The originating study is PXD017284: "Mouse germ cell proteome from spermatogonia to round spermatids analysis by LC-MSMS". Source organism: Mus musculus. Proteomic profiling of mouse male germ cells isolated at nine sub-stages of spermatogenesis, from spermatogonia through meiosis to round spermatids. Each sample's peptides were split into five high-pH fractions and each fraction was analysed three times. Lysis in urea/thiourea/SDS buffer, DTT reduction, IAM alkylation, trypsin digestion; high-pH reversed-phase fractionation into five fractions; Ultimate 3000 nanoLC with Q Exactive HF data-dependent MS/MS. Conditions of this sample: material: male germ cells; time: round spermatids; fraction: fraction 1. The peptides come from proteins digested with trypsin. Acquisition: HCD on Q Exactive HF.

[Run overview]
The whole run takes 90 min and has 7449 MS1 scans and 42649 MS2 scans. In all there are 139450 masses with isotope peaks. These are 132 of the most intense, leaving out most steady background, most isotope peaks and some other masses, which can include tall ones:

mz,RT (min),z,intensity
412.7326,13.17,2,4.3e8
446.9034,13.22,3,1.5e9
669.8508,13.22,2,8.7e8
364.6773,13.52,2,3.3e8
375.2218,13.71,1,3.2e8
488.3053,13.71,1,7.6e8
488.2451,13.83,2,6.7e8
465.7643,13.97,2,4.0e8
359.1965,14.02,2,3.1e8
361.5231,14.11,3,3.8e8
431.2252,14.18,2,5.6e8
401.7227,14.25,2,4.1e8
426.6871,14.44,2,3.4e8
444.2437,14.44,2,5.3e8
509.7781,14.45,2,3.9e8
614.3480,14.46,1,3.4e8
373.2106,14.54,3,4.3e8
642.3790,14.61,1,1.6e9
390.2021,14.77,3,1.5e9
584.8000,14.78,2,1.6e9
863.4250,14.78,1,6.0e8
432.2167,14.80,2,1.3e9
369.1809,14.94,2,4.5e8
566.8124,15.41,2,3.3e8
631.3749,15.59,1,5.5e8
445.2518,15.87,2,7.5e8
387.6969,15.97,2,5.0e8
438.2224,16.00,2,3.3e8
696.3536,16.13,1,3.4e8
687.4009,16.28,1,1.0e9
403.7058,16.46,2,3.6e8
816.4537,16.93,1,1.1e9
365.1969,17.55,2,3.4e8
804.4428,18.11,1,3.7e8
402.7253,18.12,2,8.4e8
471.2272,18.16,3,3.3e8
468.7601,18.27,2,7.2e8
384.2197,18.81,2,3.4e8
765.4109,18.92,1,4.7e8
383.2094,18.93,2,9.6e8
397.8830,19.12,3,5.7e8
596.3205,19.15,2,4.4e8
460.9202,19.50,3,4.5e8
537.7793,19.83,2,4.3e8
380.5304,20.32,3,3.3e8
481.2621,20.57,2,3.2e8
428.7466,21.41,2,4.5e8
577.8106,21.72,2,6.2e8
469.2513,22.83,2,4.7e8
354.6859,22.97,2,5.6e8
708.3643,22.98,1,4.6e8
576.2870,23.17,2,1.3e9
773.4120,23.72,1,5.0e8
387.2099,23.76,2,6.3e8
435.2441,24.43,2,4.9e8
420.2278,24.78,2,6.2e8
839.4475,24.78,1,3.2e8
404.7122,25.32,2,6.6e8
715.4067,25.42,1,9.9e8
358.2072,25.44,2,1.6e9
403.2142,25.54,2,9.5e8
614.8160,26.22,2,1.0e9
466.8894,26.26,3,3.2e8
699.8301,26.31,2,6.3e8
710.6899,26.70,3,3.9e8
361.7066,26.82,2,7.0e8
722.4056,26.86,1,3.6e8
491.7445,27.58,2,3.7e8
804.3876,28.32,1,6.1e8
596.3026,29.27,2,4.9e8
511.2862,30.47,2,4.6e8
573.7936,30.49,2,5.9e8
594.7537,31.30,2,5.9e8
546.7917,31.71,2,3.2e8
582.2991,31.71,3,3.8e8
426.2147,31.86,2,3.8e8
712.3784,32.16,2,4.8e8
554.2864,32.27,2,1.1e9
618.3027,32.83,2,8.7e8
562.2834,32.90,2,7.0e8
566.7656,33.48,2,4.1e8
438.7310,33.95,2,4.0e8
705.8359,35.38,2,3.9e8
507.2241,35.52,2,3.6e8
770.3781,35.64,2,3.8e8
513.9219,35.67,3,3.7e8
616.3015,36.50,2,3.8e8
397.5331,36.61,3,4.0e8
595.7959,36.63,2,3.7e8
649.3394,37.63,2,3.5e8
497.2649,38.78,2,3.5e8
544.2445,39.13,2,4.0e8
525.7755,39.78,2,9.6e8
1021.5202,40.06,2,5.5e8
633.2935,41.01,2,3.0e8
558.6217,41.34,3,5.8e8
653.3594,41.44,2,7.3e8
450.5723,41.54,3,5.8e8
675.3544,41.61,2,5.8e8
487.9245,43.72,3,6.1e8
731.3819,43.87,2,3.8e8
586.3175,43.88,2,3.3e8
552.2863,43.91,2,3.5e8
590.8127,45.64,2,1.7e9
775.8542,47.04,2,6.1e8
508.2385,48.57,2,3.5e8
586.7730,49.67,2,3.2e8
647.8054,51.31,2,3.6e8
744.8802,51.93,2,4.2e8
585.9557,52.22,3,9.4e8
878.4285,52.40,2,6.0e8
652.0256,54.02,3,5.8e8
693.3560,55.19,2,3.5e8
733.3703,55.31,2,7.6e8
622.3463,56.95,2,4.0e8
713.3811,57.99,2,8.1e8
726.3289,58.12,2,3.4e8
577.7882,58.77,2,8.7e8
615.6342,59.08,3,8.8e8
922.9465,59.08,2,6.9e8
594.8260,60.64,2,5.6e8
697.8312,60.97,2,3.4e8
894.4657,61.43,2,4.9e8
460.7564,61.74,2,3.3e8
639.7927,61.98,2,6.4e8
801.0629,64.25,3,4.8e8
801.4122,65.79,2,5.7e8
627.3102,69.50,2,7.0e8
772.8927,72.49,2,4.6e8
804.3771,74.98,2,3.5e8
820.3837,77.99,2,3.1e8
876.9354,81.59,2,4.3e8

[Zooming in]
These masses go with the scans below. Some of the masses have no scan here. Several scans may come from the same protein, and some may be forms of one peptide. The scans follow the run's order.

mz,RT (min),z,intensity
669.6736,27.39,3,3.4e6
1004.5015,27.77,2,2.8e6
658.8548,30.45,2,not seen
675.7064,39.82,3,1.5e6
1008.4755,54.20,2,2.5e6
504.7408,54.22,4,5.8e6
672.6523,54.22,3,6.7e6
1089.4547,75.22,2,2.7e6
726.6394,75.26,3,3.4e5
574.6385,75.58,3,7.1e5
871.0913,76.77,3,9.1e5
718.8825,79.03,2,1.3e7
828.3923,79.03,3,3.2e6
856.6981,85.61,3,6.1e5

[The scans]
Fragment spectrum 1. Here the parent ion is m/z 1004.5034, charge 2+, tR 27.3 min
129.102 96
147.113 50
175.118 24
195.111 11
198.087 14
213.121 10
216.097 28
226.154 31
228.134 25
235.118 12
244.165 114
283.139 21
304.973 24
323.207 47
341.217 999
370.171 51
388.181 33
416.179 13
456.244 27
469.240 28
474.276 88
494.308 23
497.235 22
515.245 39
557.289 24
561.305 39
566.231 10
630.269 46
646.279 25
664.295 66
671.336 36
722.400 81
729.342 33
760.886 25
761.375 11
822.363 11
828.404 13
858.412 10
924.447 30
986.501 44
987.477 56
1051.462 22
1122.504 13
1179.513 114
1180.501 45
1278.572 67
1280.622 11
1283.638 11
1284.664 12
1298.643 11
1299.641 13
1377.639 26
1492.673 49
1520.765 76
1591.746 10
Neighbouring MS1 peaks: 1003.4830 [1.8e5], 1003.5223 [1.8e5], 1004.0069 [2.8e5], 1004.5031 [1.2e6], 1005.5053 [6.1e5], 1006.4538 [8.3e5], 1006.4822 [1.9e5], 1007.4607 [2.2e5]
Candidates, best first: {"ATQSVPKEEISDNNPHLK as its M+1 isotope": "90%"}
From: GrpE protein homolog 1, mitochondrial (Grpel1, Q99LP6) (or a close relative)
Assigned peaks: 129.102 -> y1-H2O, 147.113 -> y1, 283.139 -> b3-H2O, 370.171 -> b4-H2O, 388.181 -> b4, 469.240 -> b5-H2O, 494.308 -> y4, 722.400 -> y6, 760.886 -> y13++, 924.447 -> y8, 1520.765 -> y13

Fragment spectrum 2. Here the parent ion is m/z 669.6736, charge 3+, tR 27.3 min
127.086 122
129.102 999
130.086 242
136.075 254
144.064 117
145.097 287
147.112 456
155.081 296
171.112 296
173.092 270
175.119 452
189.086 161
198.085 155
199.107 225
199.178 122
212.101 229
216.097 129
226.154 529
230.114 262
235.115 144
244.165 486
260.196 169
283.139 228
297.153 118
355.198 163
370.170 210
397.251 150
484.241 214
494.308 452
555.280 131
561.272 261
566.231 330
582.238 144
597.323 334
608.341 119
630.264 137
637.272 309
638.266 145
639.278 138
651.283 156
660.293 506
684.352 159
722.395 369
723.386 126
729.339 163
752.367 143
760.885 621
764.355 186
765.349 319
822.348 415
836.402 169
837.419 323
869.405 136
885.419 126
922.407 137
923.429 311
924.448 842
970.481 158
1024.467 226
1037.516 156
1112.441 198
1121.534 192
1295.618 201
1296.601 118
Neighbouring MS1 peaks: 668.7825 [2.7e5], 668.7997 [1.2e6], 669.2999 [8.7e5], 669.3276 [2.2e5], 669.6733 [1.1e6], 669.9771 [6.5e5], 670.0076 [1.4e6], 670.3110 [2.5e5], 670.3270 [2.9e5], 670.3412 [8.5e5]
Candidates, best first: {"ATQSVPKEEISDNNPHLK": "99%"}
From: GrpE protein homolog 1, mitochondrial (Grpel1, Q99LP6) (or a close relative)
Assigned peaks: 129.102 -> y1-H2O, 130.086 -> y1-NH3, 145.097 -> a2, 147.112 -> y1, 155.081 -> b2-H2O, 173.092 -> b2, 260.196 -> y2, 283.139 -> b3-H2O, 355.198 -> int. PKE, 370.170 -> b4-H2O, 397.251 -> y3, 484.241 -> int. PKEE, 494.308 -> y4, 597.323 -> int. PKEEI, 684.352 -> int. PKEEIS, 722.395 -> y6, 752.367 -> y13-NH3++, 760.885 -> y13++, 837.419 -> y7, 924.448 -> y8, 970.481 -> b9, 1295.618 -> y11

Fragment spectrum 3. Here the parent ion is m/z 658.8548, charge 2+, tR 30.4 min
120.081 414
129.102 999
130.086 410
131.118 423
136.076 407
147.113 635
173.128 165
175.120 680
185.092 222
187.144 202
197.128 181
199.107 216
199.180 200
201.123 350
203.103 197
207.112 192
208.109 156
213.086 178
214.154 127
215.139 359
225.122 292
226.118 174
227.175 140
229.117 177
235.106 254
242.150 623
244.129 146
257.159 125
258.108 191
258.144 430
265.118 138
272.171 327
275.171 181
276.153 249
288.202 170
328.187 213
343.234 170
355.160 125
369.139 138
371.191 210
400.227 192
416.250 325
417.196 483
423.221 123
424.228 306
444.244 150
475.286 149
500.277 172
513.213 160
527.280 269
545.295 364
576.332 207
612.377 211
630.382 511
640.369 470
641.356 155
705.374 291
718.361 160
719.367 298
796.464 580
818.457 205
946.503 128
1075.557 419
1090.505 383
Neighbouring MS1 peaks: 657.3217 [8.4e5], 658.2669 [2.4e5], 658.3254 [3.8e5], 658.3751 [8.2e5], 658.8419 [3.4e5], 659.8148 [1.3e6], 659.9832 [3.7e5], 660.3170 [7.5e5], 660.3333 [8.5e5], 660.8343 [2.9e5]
Candidates, best first: {"LQEQLETTVQK": "99%"}
From: Spindle assembly abnormal protein 6 homolog (Sass6, Q80UK7)
Assigned peaks: 129.102 -> y1-H2O, 130.086 -> y1-NH3, 147.113 -> y1, 214.154 -> a2, 225.122 -> b2-NH3, 242.150 -> b2, 257.159 -> y2-H2O, 258.144 -> y2-NH3, 275.171 -> y2, 371.191 -> b3, 475.286 -> y4, 576.332 -> y5, 705.374 -> y6, 818.457 -> y7, 1075.557 -> y9

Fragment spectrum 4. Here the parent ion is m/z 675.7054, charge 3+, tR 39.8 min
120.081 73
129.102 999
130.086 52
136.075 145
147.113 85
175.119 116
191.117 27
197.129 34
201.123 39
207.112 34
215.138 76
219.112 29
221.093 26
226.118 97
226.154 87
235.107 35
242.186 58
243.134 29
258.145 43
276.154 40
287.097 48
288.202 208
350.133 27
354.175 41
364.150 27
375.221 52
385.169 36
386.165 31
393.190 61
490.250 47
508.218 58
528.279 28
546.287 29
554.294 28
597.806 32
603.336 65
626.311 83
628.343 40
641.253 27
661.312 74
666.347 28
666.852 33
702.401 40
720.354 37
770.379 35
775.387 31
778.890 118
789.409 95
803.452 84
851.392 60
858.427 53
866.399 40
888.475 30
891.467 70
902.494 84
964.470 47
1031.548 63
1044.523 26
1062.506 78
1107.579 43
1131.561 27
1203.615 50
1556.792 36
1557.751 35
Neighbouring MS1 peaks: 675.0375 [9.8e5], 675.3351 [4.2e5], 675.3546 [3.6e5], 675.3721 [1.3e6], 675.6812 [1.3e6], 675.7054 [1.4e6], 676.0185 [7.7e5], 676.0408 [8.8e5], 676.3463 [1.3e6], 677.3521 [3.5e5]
Candidates, best first: {"IKPKPQQGDDITVLDVEK as its M+2 isotope": "99%"}
From: SUMO-interacting motif-containing protein 1 (Simc1, E9Q6E9)
Assigned peaks: 129.102 -> y1-H2O, 130.086 -> y1-NH3, 147.113 -> y1, 242.186 -> b2, 258.145 -> y2-H2O, 276.154 -> y2, 354.175 -> int. PQQ, 375.221 -> y3, 490.250 -> y4, 554.294 -> b10++, 603.336 -> y5, 641.253 -> int. PQQGDD, 666.347 -> y12++, 666.852 -> y12++ 13C, 702.401 -> y6, 770.379 -> y14-NH3++, 778.890 -> y14++, 803.452 -> y7, 891.467 -> y16++, 1031.548 -> y9, 1107.579 -> b10, 1203.615 -> y11, 1556.792 -> y14

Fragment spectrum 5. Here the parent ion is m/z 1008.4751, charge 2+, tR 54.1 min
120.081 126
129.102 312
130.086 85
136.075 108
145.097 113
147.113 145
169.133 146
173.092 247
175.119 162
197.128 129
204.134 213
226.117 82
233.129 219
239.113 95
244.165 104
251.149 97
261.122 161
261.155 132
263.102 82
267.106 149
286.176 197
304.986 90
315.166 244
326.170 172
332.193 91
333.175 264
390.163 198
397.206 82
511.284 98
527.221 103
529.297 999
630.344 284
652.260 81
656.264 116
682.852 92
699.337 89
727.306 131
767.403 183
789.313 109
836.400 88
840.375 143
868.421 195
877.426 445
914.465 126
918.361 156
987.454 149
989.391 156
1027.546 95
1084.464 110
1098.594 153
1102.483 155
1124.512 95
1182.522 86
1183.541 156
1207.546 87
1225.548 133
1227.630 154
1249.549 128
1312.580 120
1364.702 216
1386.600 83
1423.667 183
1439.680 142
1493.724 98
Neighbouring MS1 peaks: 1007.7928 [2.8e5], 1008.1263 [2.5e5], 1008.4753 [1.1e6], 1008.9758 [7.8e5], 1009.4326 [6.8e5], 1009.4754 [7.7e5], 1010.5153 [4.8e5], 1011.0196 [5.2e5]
Candidates, best first: {"FDPYEHEALFHTPVEGK": "99%"}
From: GrpE protein homolog 1, mitochondrial (Grpel1, Q99LP6)
Assigned peaks: 120.081 -> Imm-F, 129.102 -> y1-H2O, 130.086 -> y1-NH3, 136.075 -> Imm-Y, 147.113 -> y1, 169.133 -> int. PV-CO, 197.128 -> int. PV, 204.134 -> y2, 233.129 -> int. PY-CO, 239.113 -> int. HT, 261.122 -> int. PY, 263.102 -> b2, 267.106 -> int. EH, 315.166 -> y3-H2O, 326.170 -> int. PVE, 332.193 -> int. ALF, 333.175 -> y3, 390.163 -> int. PYE, 511.284 -> y5-H2O, 527.221 -> int. PYEH, 529.297 -> y5, 630.344 -> y6, 652.260 -> b5, 656.264 -> int. PYEHE, 682.852 -> y12++, 727.306 -> int. PYEHEA, 767.403 -> y7, 789.313 -> b6, 868.421 -> y15-H2O++, 877.426 -> y15++, 914.465 -> y8, 918.361 -> b7, 989.391 -> b8, 1027.546 -> y9, 1084.464 -> b9-H2O, 1098.594 -> y10, 1102.483 -> b9, 1227.630 -> y11, 1249.549 -> b10, 1364.702 -> y12, 1386.600 -> b11, 1493.724 -> y13

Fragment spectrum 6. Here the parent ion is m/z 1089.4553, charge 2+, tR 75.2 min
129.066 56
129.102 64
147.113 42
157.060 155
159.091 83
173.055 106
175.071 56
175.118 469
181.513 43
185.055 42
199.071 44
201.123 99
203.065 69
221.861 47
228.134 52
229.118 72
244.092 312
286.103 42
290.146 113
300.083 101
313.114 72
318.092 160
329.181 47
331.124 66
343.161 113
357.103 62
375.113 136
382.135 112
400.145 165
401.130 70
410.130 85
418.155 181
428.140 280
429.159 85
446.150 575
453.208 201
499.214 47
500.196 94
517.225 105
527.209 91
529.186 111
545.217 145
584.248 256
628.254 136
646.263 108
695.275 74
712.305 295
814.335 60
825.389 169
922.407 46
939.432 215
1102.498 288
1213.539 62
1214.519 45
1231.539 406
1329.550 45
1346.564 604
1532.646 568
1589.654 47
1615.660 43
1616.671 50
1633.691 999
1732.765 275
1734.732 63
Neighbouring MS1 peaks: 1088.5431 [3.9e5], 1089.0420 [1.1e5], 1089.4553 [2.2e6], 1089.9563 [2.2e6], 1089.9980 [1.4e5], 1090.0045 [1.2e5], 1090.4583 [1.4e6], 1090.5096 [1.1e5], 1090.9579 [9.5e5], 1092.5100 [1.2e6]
Candidates, best first: {"N[Deamidated]SDGAVTWDEYNIQMYDR": "99%"}
From: Reticulocalbin-2 (Rcn2, Q8BP92)
Assigned peaks: 129.066 -> int. GA, 159.091 -> Imm-W, 173.055 -> int. DG, 175.071 -> a2, 175.118 -> y1, 185.055 -> b2-H2O, 201.123 -> int. VT, 203.065 -> b2, 228.134 -> int. NI, 244.092 -> int. DGA, 290.146 -> y2, 300.083 -> b3-H2O, 318.092 -> b3, 329.181 -> int. GAVT, 331.124 -> int. SDGA, 343.161 -> int. DGAV, 357.103 -> b4-H2O, 375.113 -> b4, 418.155 -> a5, 428.140 -> b5-H2O, 446.150 -> b5, 453.208 -> y3, 517.225 -> a6, 527.209 -> b6-H2O, 545.217 -> b6, 584.248 -> y4, 628.254 -> b7-H2O, 646.263 -> b7, 695.275 -> y5-NH3, 712.305 -> y5, 814.335 -> b8-H2O, 825.389 -> y6, 922.407 -> y7-NH3, 939.432 -> y7, 1102.498 -> y8, 1214.519 -> y9-NH3, 1231.539 -> y9, 1329.550 -> y10-NH3, 1346.564 -> y10, 1532.646 -> y11, 1616.671 -> y12-NH3, 1633.691 -> y12, 1732.765 -> y13

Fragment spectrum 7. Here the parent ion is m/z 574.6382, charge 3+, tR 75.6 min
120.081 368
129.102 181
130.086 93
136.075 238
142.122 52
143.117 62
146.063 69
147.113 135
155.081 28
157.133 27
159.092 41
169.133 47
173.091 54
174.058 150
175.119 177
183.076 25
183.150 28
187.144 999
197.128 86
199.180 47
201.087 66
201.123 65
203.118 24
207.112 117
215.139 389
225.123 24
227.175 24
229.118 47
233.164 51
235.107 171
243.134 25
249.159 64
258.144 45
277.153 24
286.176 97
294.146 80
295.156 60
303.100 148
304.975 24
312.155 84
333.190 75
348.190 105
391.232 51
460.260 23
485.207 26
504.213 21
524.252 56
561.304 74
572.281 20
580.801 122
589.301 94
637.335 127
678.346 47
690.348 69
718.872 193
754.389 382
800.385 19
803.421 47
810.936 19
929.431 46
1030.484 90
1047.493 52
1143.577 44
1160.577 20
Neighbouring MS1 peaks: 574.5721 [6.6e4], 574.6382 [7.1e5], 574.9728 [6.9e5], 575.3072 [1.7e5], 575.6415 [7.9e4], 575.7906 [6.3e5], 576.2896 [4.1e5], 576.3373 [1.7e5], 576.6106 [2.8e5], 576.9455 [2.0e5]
Candidates, best first: {"TLAYIITELDERER": "99%"}
From: V-type proton ATPase subunit D (Atp6v1d, P57746)
Assigned peaks: 136.075 -> Imm-Y, 175.119 -> y1, 187.144 -> a2, 197.128 -> b2-H2O, 199.180 -> int. II-CO, 201.123 -> int. LD-CO, 207.112 -> int. AY-CO, 215.139 -> b2, 225.123 -> int. EL-H2O, 227.175 -> int. II, 229.118 -> int. LD, 235.107 -> int. AY, 243.134 -> int. EL, 249.159 -> int. YI-CO, 277.153 -> int. YI, 286.176 -> b3, 295.156 -> y4++, 348.190 -> int. LAY, 460.260 -> y3, 524.252 -> y8++, 572.281 -> y4-NH3, 580.801 -> y9++, 589.301 -> y4, 637.335 -> y10++, 718.872 -> y11++, 754.389 -> y12++, 800.385 -> y6-NH3, 810.936 -> y13++, 929.431 -> y7-NH3, 1030.484 -> y8-NH3, 1047.493 -> y8, 1143.577 -> y9-NH3, 1160.577 -> y9

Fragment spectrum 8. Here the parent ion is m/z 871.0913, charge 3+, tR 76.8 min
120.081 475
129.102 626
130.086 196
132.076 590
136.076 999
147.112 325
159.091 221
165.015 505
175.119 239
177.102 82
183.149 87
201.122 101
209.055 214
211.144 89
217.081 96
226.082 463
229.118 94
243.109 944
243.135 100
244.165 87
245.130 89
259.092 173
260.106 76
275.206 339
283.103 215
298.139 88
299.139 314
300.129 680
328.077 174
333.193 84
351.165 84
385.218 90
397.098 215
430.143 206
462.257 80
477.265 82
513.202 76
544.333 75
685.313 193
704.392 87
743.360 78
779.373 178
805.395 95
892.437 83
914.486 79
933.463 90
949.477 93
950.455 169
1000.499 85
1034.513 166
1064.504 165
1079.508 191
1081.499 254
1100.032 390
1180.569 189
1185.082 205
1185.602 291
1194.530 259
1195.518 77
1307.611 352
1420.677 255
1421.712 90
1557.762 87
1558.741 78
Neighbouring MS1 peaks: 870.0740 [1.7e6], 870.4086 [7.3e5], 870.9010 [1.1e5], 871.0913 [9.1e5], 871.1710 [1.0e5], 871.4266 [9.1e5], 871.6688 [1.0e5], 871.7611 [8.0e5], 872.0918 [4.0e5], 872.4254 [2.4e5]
Candidates, best first: {"NQGIAQEEALHLIDEMDLNSDKK": "99%"}
From: Reticulocalbin-2 (Rcn2, Q8BP92)
Assigned peaks: 129.102 -> y1-H2O, 130.086 -> y1-NH3, 147.112 -> y1, 201.122 -> int. ID-CO, 226.082 -> b2-NH3, 229.118 -> int. ID, 243.109 -> b2, 259.092 -> int. EE, 275.206 -> y2, 283.103 -> b3-NH3, 300.129 -> b3, 477.265 -> y4, 704.392 -> y6, 779.373 -> y13++, 950.455 -> y8, 1000.499 -> y17++, 1064.504 -> y18++, 1079.508 -> y9, 1100.032 -> y19++, 1185.082 -> y21++, 1194.530 -> y10, 1307.611 -> y11, 1420.677 -> y12, 1557.762 -> y13

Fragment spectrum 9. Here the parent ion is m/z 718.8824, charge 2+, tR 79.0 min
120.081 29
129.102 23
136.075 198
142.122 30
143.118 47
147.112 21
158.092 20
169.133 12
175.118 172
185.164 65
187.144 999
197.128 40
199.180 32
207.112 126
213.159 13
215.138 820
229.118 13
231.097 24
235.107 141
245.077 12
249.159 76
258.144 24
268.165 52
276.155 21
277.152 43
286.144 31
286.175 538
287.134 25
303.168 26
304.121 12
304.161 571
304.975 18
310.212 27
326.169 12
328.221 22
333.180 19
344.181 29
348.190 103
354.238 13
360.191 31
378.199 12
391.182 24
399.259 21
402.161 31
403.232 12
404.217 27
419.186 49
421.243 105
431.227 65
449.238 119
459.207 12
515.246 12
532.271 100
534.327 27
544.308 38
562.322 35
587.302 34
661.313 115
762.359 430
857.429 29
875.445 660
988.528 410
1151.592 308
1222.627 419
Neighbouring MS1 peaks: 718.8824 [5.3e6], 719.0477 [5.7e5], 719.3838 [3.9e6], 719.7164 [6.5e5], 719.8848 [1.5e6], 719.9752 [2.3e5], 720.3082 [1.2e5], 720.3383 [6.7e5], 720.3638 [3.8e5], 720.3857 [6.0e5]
Relative to scan 7, the neutral mass is about 285.14 Da lighter. Shared peaks include scan 7's b2, b3 and y1. Moved by the same mass: that scan's y4 to 304.161 (y2 here), y8 to 762.359 (y6 here), y9 to 875.445 (y7 here).
Candidates, best first: {"TLAYIITELDER": "99%"}
From: V-type proton ATPase subunit D (Atp6v1d, P57746)
Assigned peaks: 136.075 -> Imm-Y, 158.092 -> y1-NH3, 175.118 -> y1, 187.144 -> a2, 197.128 -> b2-H2O, 207.112 -> int. AY-CO, 215.138 -> b2, 229.118 -> int. LD, 231.097 -> int. TE, 235.107 -> int. AY, 245.077 -> int. DE, 249.159 -> int. YI-CO, 268.165 -> b3-H2O, 277.152 -> int. YI, 286.175 -> b3, 287.134 -> y2-NH3, 304.161 -> y2, 310.212 -> int. IIT-H2O, 326.169 -> int. ITE-H2O, 328.221 -> int. IIT, 344.181 -> int. ITE, 348.190 -> int. LAY, 402.161 -> y3-NH3, 419.186 -> y3, 421.243 -> a4, 431.227 -> b4-H2O, 449.238 -> b4, 459.207 -> int. TELD, 515.246 -> y4-NH3, 532.271 -> y4, 534.327 -> a5, 544.308 -> b5-H2O, 562.322 -> b5, 661.313 -> y5, 762.359 -> y6, 857.429 -> y7-H2O, 875.445 -> y7, 988.528 -> y8, 1151.592 -> y9, 1222.627 -> y10

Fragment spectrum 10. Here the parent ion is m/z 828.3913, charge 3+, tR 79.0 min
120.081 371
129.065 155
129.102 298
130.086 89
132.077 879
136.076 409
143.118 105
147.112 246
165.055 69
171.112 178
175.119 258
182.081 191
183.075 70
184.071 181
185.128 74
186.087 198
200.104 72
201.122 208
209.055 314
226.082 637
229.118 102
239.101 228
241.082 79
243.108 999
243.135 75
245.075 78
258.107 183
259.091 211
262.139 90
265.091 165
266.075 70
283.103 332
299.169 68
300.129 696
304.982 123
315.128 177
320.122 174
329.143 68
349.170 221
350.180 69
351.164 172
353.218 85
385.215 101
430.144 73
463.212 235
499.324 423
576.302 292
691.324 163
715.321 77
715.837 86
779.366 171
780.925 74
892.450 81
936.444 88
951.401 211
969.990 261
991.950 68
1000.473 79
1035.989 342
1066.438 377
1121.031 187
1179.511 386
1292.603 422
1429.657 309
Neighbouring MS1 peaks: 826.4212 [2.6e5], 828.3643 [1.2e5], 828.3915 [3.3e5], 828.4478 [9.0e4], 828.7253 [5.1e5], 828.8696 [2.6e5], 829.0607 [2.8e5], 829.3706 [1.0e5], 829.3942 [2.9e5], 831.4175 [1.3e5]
Relative to scan 8, this peptide measures about 128.10 Da lighter. Recurring here: that scan's b2, b3 and y1. Shifted by that mass: scan 8's y4 to 349.170 (y3 here), y6 to 576.302 (y5 here), y9 to 951.401 (y8 here), y10 to 1066.438 (y9 here), y11 to 1179.511 (y10 here).
Candidates, best first: {"NQGIAQEEALHLIDEMDLNSDK": "99%"}
From: Reticulocalbin-2 (Rcn2, Q8BP92)
Assigned peaks: 129.102 -> y1-H2O, 130.086 -> y1-NH3, 143.118 -> int. GI-CO, 147.112 -> y1, 171.112 -> int. GI, 185.128 -> int. IA, 186.087 -> int. QG, 200.104 -> int. AQ, 201.122 -> int. ID-CO, 226.082 -> b2-NH3, 229.118 -> int. ID, 241.082 -> int. EE-H2O, 243.108 -> b2, 245.075 -> int. DE, 258.107 -> int. QE, 259.091 -> int. EE, 262.139 -> y2, 283.103 -> b3-NH3, 299.169 -> int. QGI, 300.129 -> b3, 329.143 -> int. AQE, 349.170 -> y3, 463.212 -> y4, 576.302 -> y5, 691.324 -> y6, 715.321 -> y12++, 936.444 -> y16++, 951.401 -> y8, 991.950 -> y17-NH3++, 1000.473 -> y17++, 1035.989 -> y18++, 1066.438 -> y9, 1121.031 -> y20++, 1179.511 -> y10, 1292.603 -> y11, 1429.657 -> y12

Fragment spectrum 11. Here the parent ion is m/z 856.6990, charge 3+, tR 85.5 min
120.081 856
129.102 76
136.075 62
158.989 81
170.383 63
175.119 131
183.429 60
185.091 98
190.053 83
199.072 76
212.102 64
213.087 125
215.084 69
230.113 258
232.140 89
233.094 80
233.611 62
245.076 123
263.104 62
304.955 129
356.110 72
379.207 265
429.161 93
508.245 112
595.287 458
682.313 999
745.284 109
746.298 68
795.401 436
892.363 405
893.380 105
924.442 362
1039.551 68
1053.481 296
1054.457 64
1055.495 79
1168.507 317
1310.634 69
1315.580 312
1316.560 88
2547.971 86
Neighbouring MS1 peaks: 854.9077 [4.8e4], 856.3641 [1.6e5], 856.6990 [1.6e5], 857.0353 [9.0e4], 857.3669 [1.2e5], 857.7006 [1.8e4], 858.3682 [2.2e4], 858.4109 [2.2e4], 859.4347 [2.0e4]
Candidates, best first: {"DPDTSTQFMTQFDEELSSEFGR as its M+1 isotope": "99%"}
From: Phosphatidylethanolamine-binding protein 4 (Pebp4, Q9D9G2)
Assigned peaks: 120.081 -> Imm-F, 175.119 -> y1, 185.091 -> a2, 212.102 -> int. TQ-H2O, 213.087 -> b2, 215.084 -> int. MT-H2O, 230.113 -> int. TQ, 232.140 -> y2, 233.094 -> int. MT, 245.076 -> int. DE, 263.104 -> int. FD, 379.207 -> y3, 429.161 -> b4, 508.245 -> y4, 595.287 -> y5, 682.313 -> y6, 795.401 -> y7, 892.363 -> b8, 924.442 -> y8, 1053.481 -> y9, 1168.507 -> y10, 1315.580 -> y11

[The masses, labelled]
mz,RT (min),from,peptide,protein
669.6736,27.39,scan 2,ATQSVPKEEISDNNPHLK,Grpel1 (or a close relative)
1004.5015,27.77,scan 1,ATQSVPKEEISDNNPHLK as its M+1 isotope,Grpel1 (or a close relative)
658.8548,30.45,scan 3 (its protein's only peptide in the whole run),LQEQLETTVQK,Sass6 (rests on one peptide)
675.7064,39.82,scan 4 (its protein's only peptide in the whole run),IKPKPQQGDDITVLDVEK as its M+2 isotope,Simc1 (rests on one peptide)
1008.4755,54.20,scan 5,FDPYEHEALFHTPVEGK,Grpel1
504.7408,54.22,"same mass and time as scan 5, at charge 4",FDPYEHEALFHTPVEGK,Grpel1
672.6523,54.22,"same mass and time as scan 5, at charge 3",FDPYEHEALFHTPVEGK,Grpel1
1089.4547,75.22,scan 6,N[Deamidated]SDGAVTWDEYNIQMYDR,Rcn2
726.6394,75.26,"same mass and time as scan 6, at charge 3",N[Deamidated]SDGAVTWDEYNIQMYDR,Rcn2
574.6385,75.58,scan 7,TLAYIITELDERER,Atp6v1d
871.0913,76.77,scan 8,NQGIAQEEALHLIDEMDLNSDKK,Rcn2
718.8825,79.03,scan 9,TLAYIITELDER,Atp6v1d
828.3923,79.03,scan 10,NQGIAQEEALHLIDEMDLNSDK,Rcn2
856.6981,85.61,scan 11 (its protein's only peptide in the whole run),DPDTSTQFMTQFDEELSSEFGR as its M+1 isotope,Pebp4 (rests on one peptide)

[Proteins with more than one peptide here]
- Scans 1, 2 and 5: 2 peptides of GrpE protein homolog 1, mitochondrial (Grpel1, Q99LP6). These scans cover residues 121-138 and 170-186 of its 217 residues. 1 of the peptides could also come from a close relative.
- Scans 6, 8 and 10: 3 peptides of Reticulocalbin-2 (Rcn2, Q8BP92). These scans cover residues 115-132 and 263-285 of its 320 residues.
- Scans 7 and 9: 2 peptides of V-type proton ATPase subunit D (Atp6v1d, P57746). These scans cover residues 183-196 of its 247 residues.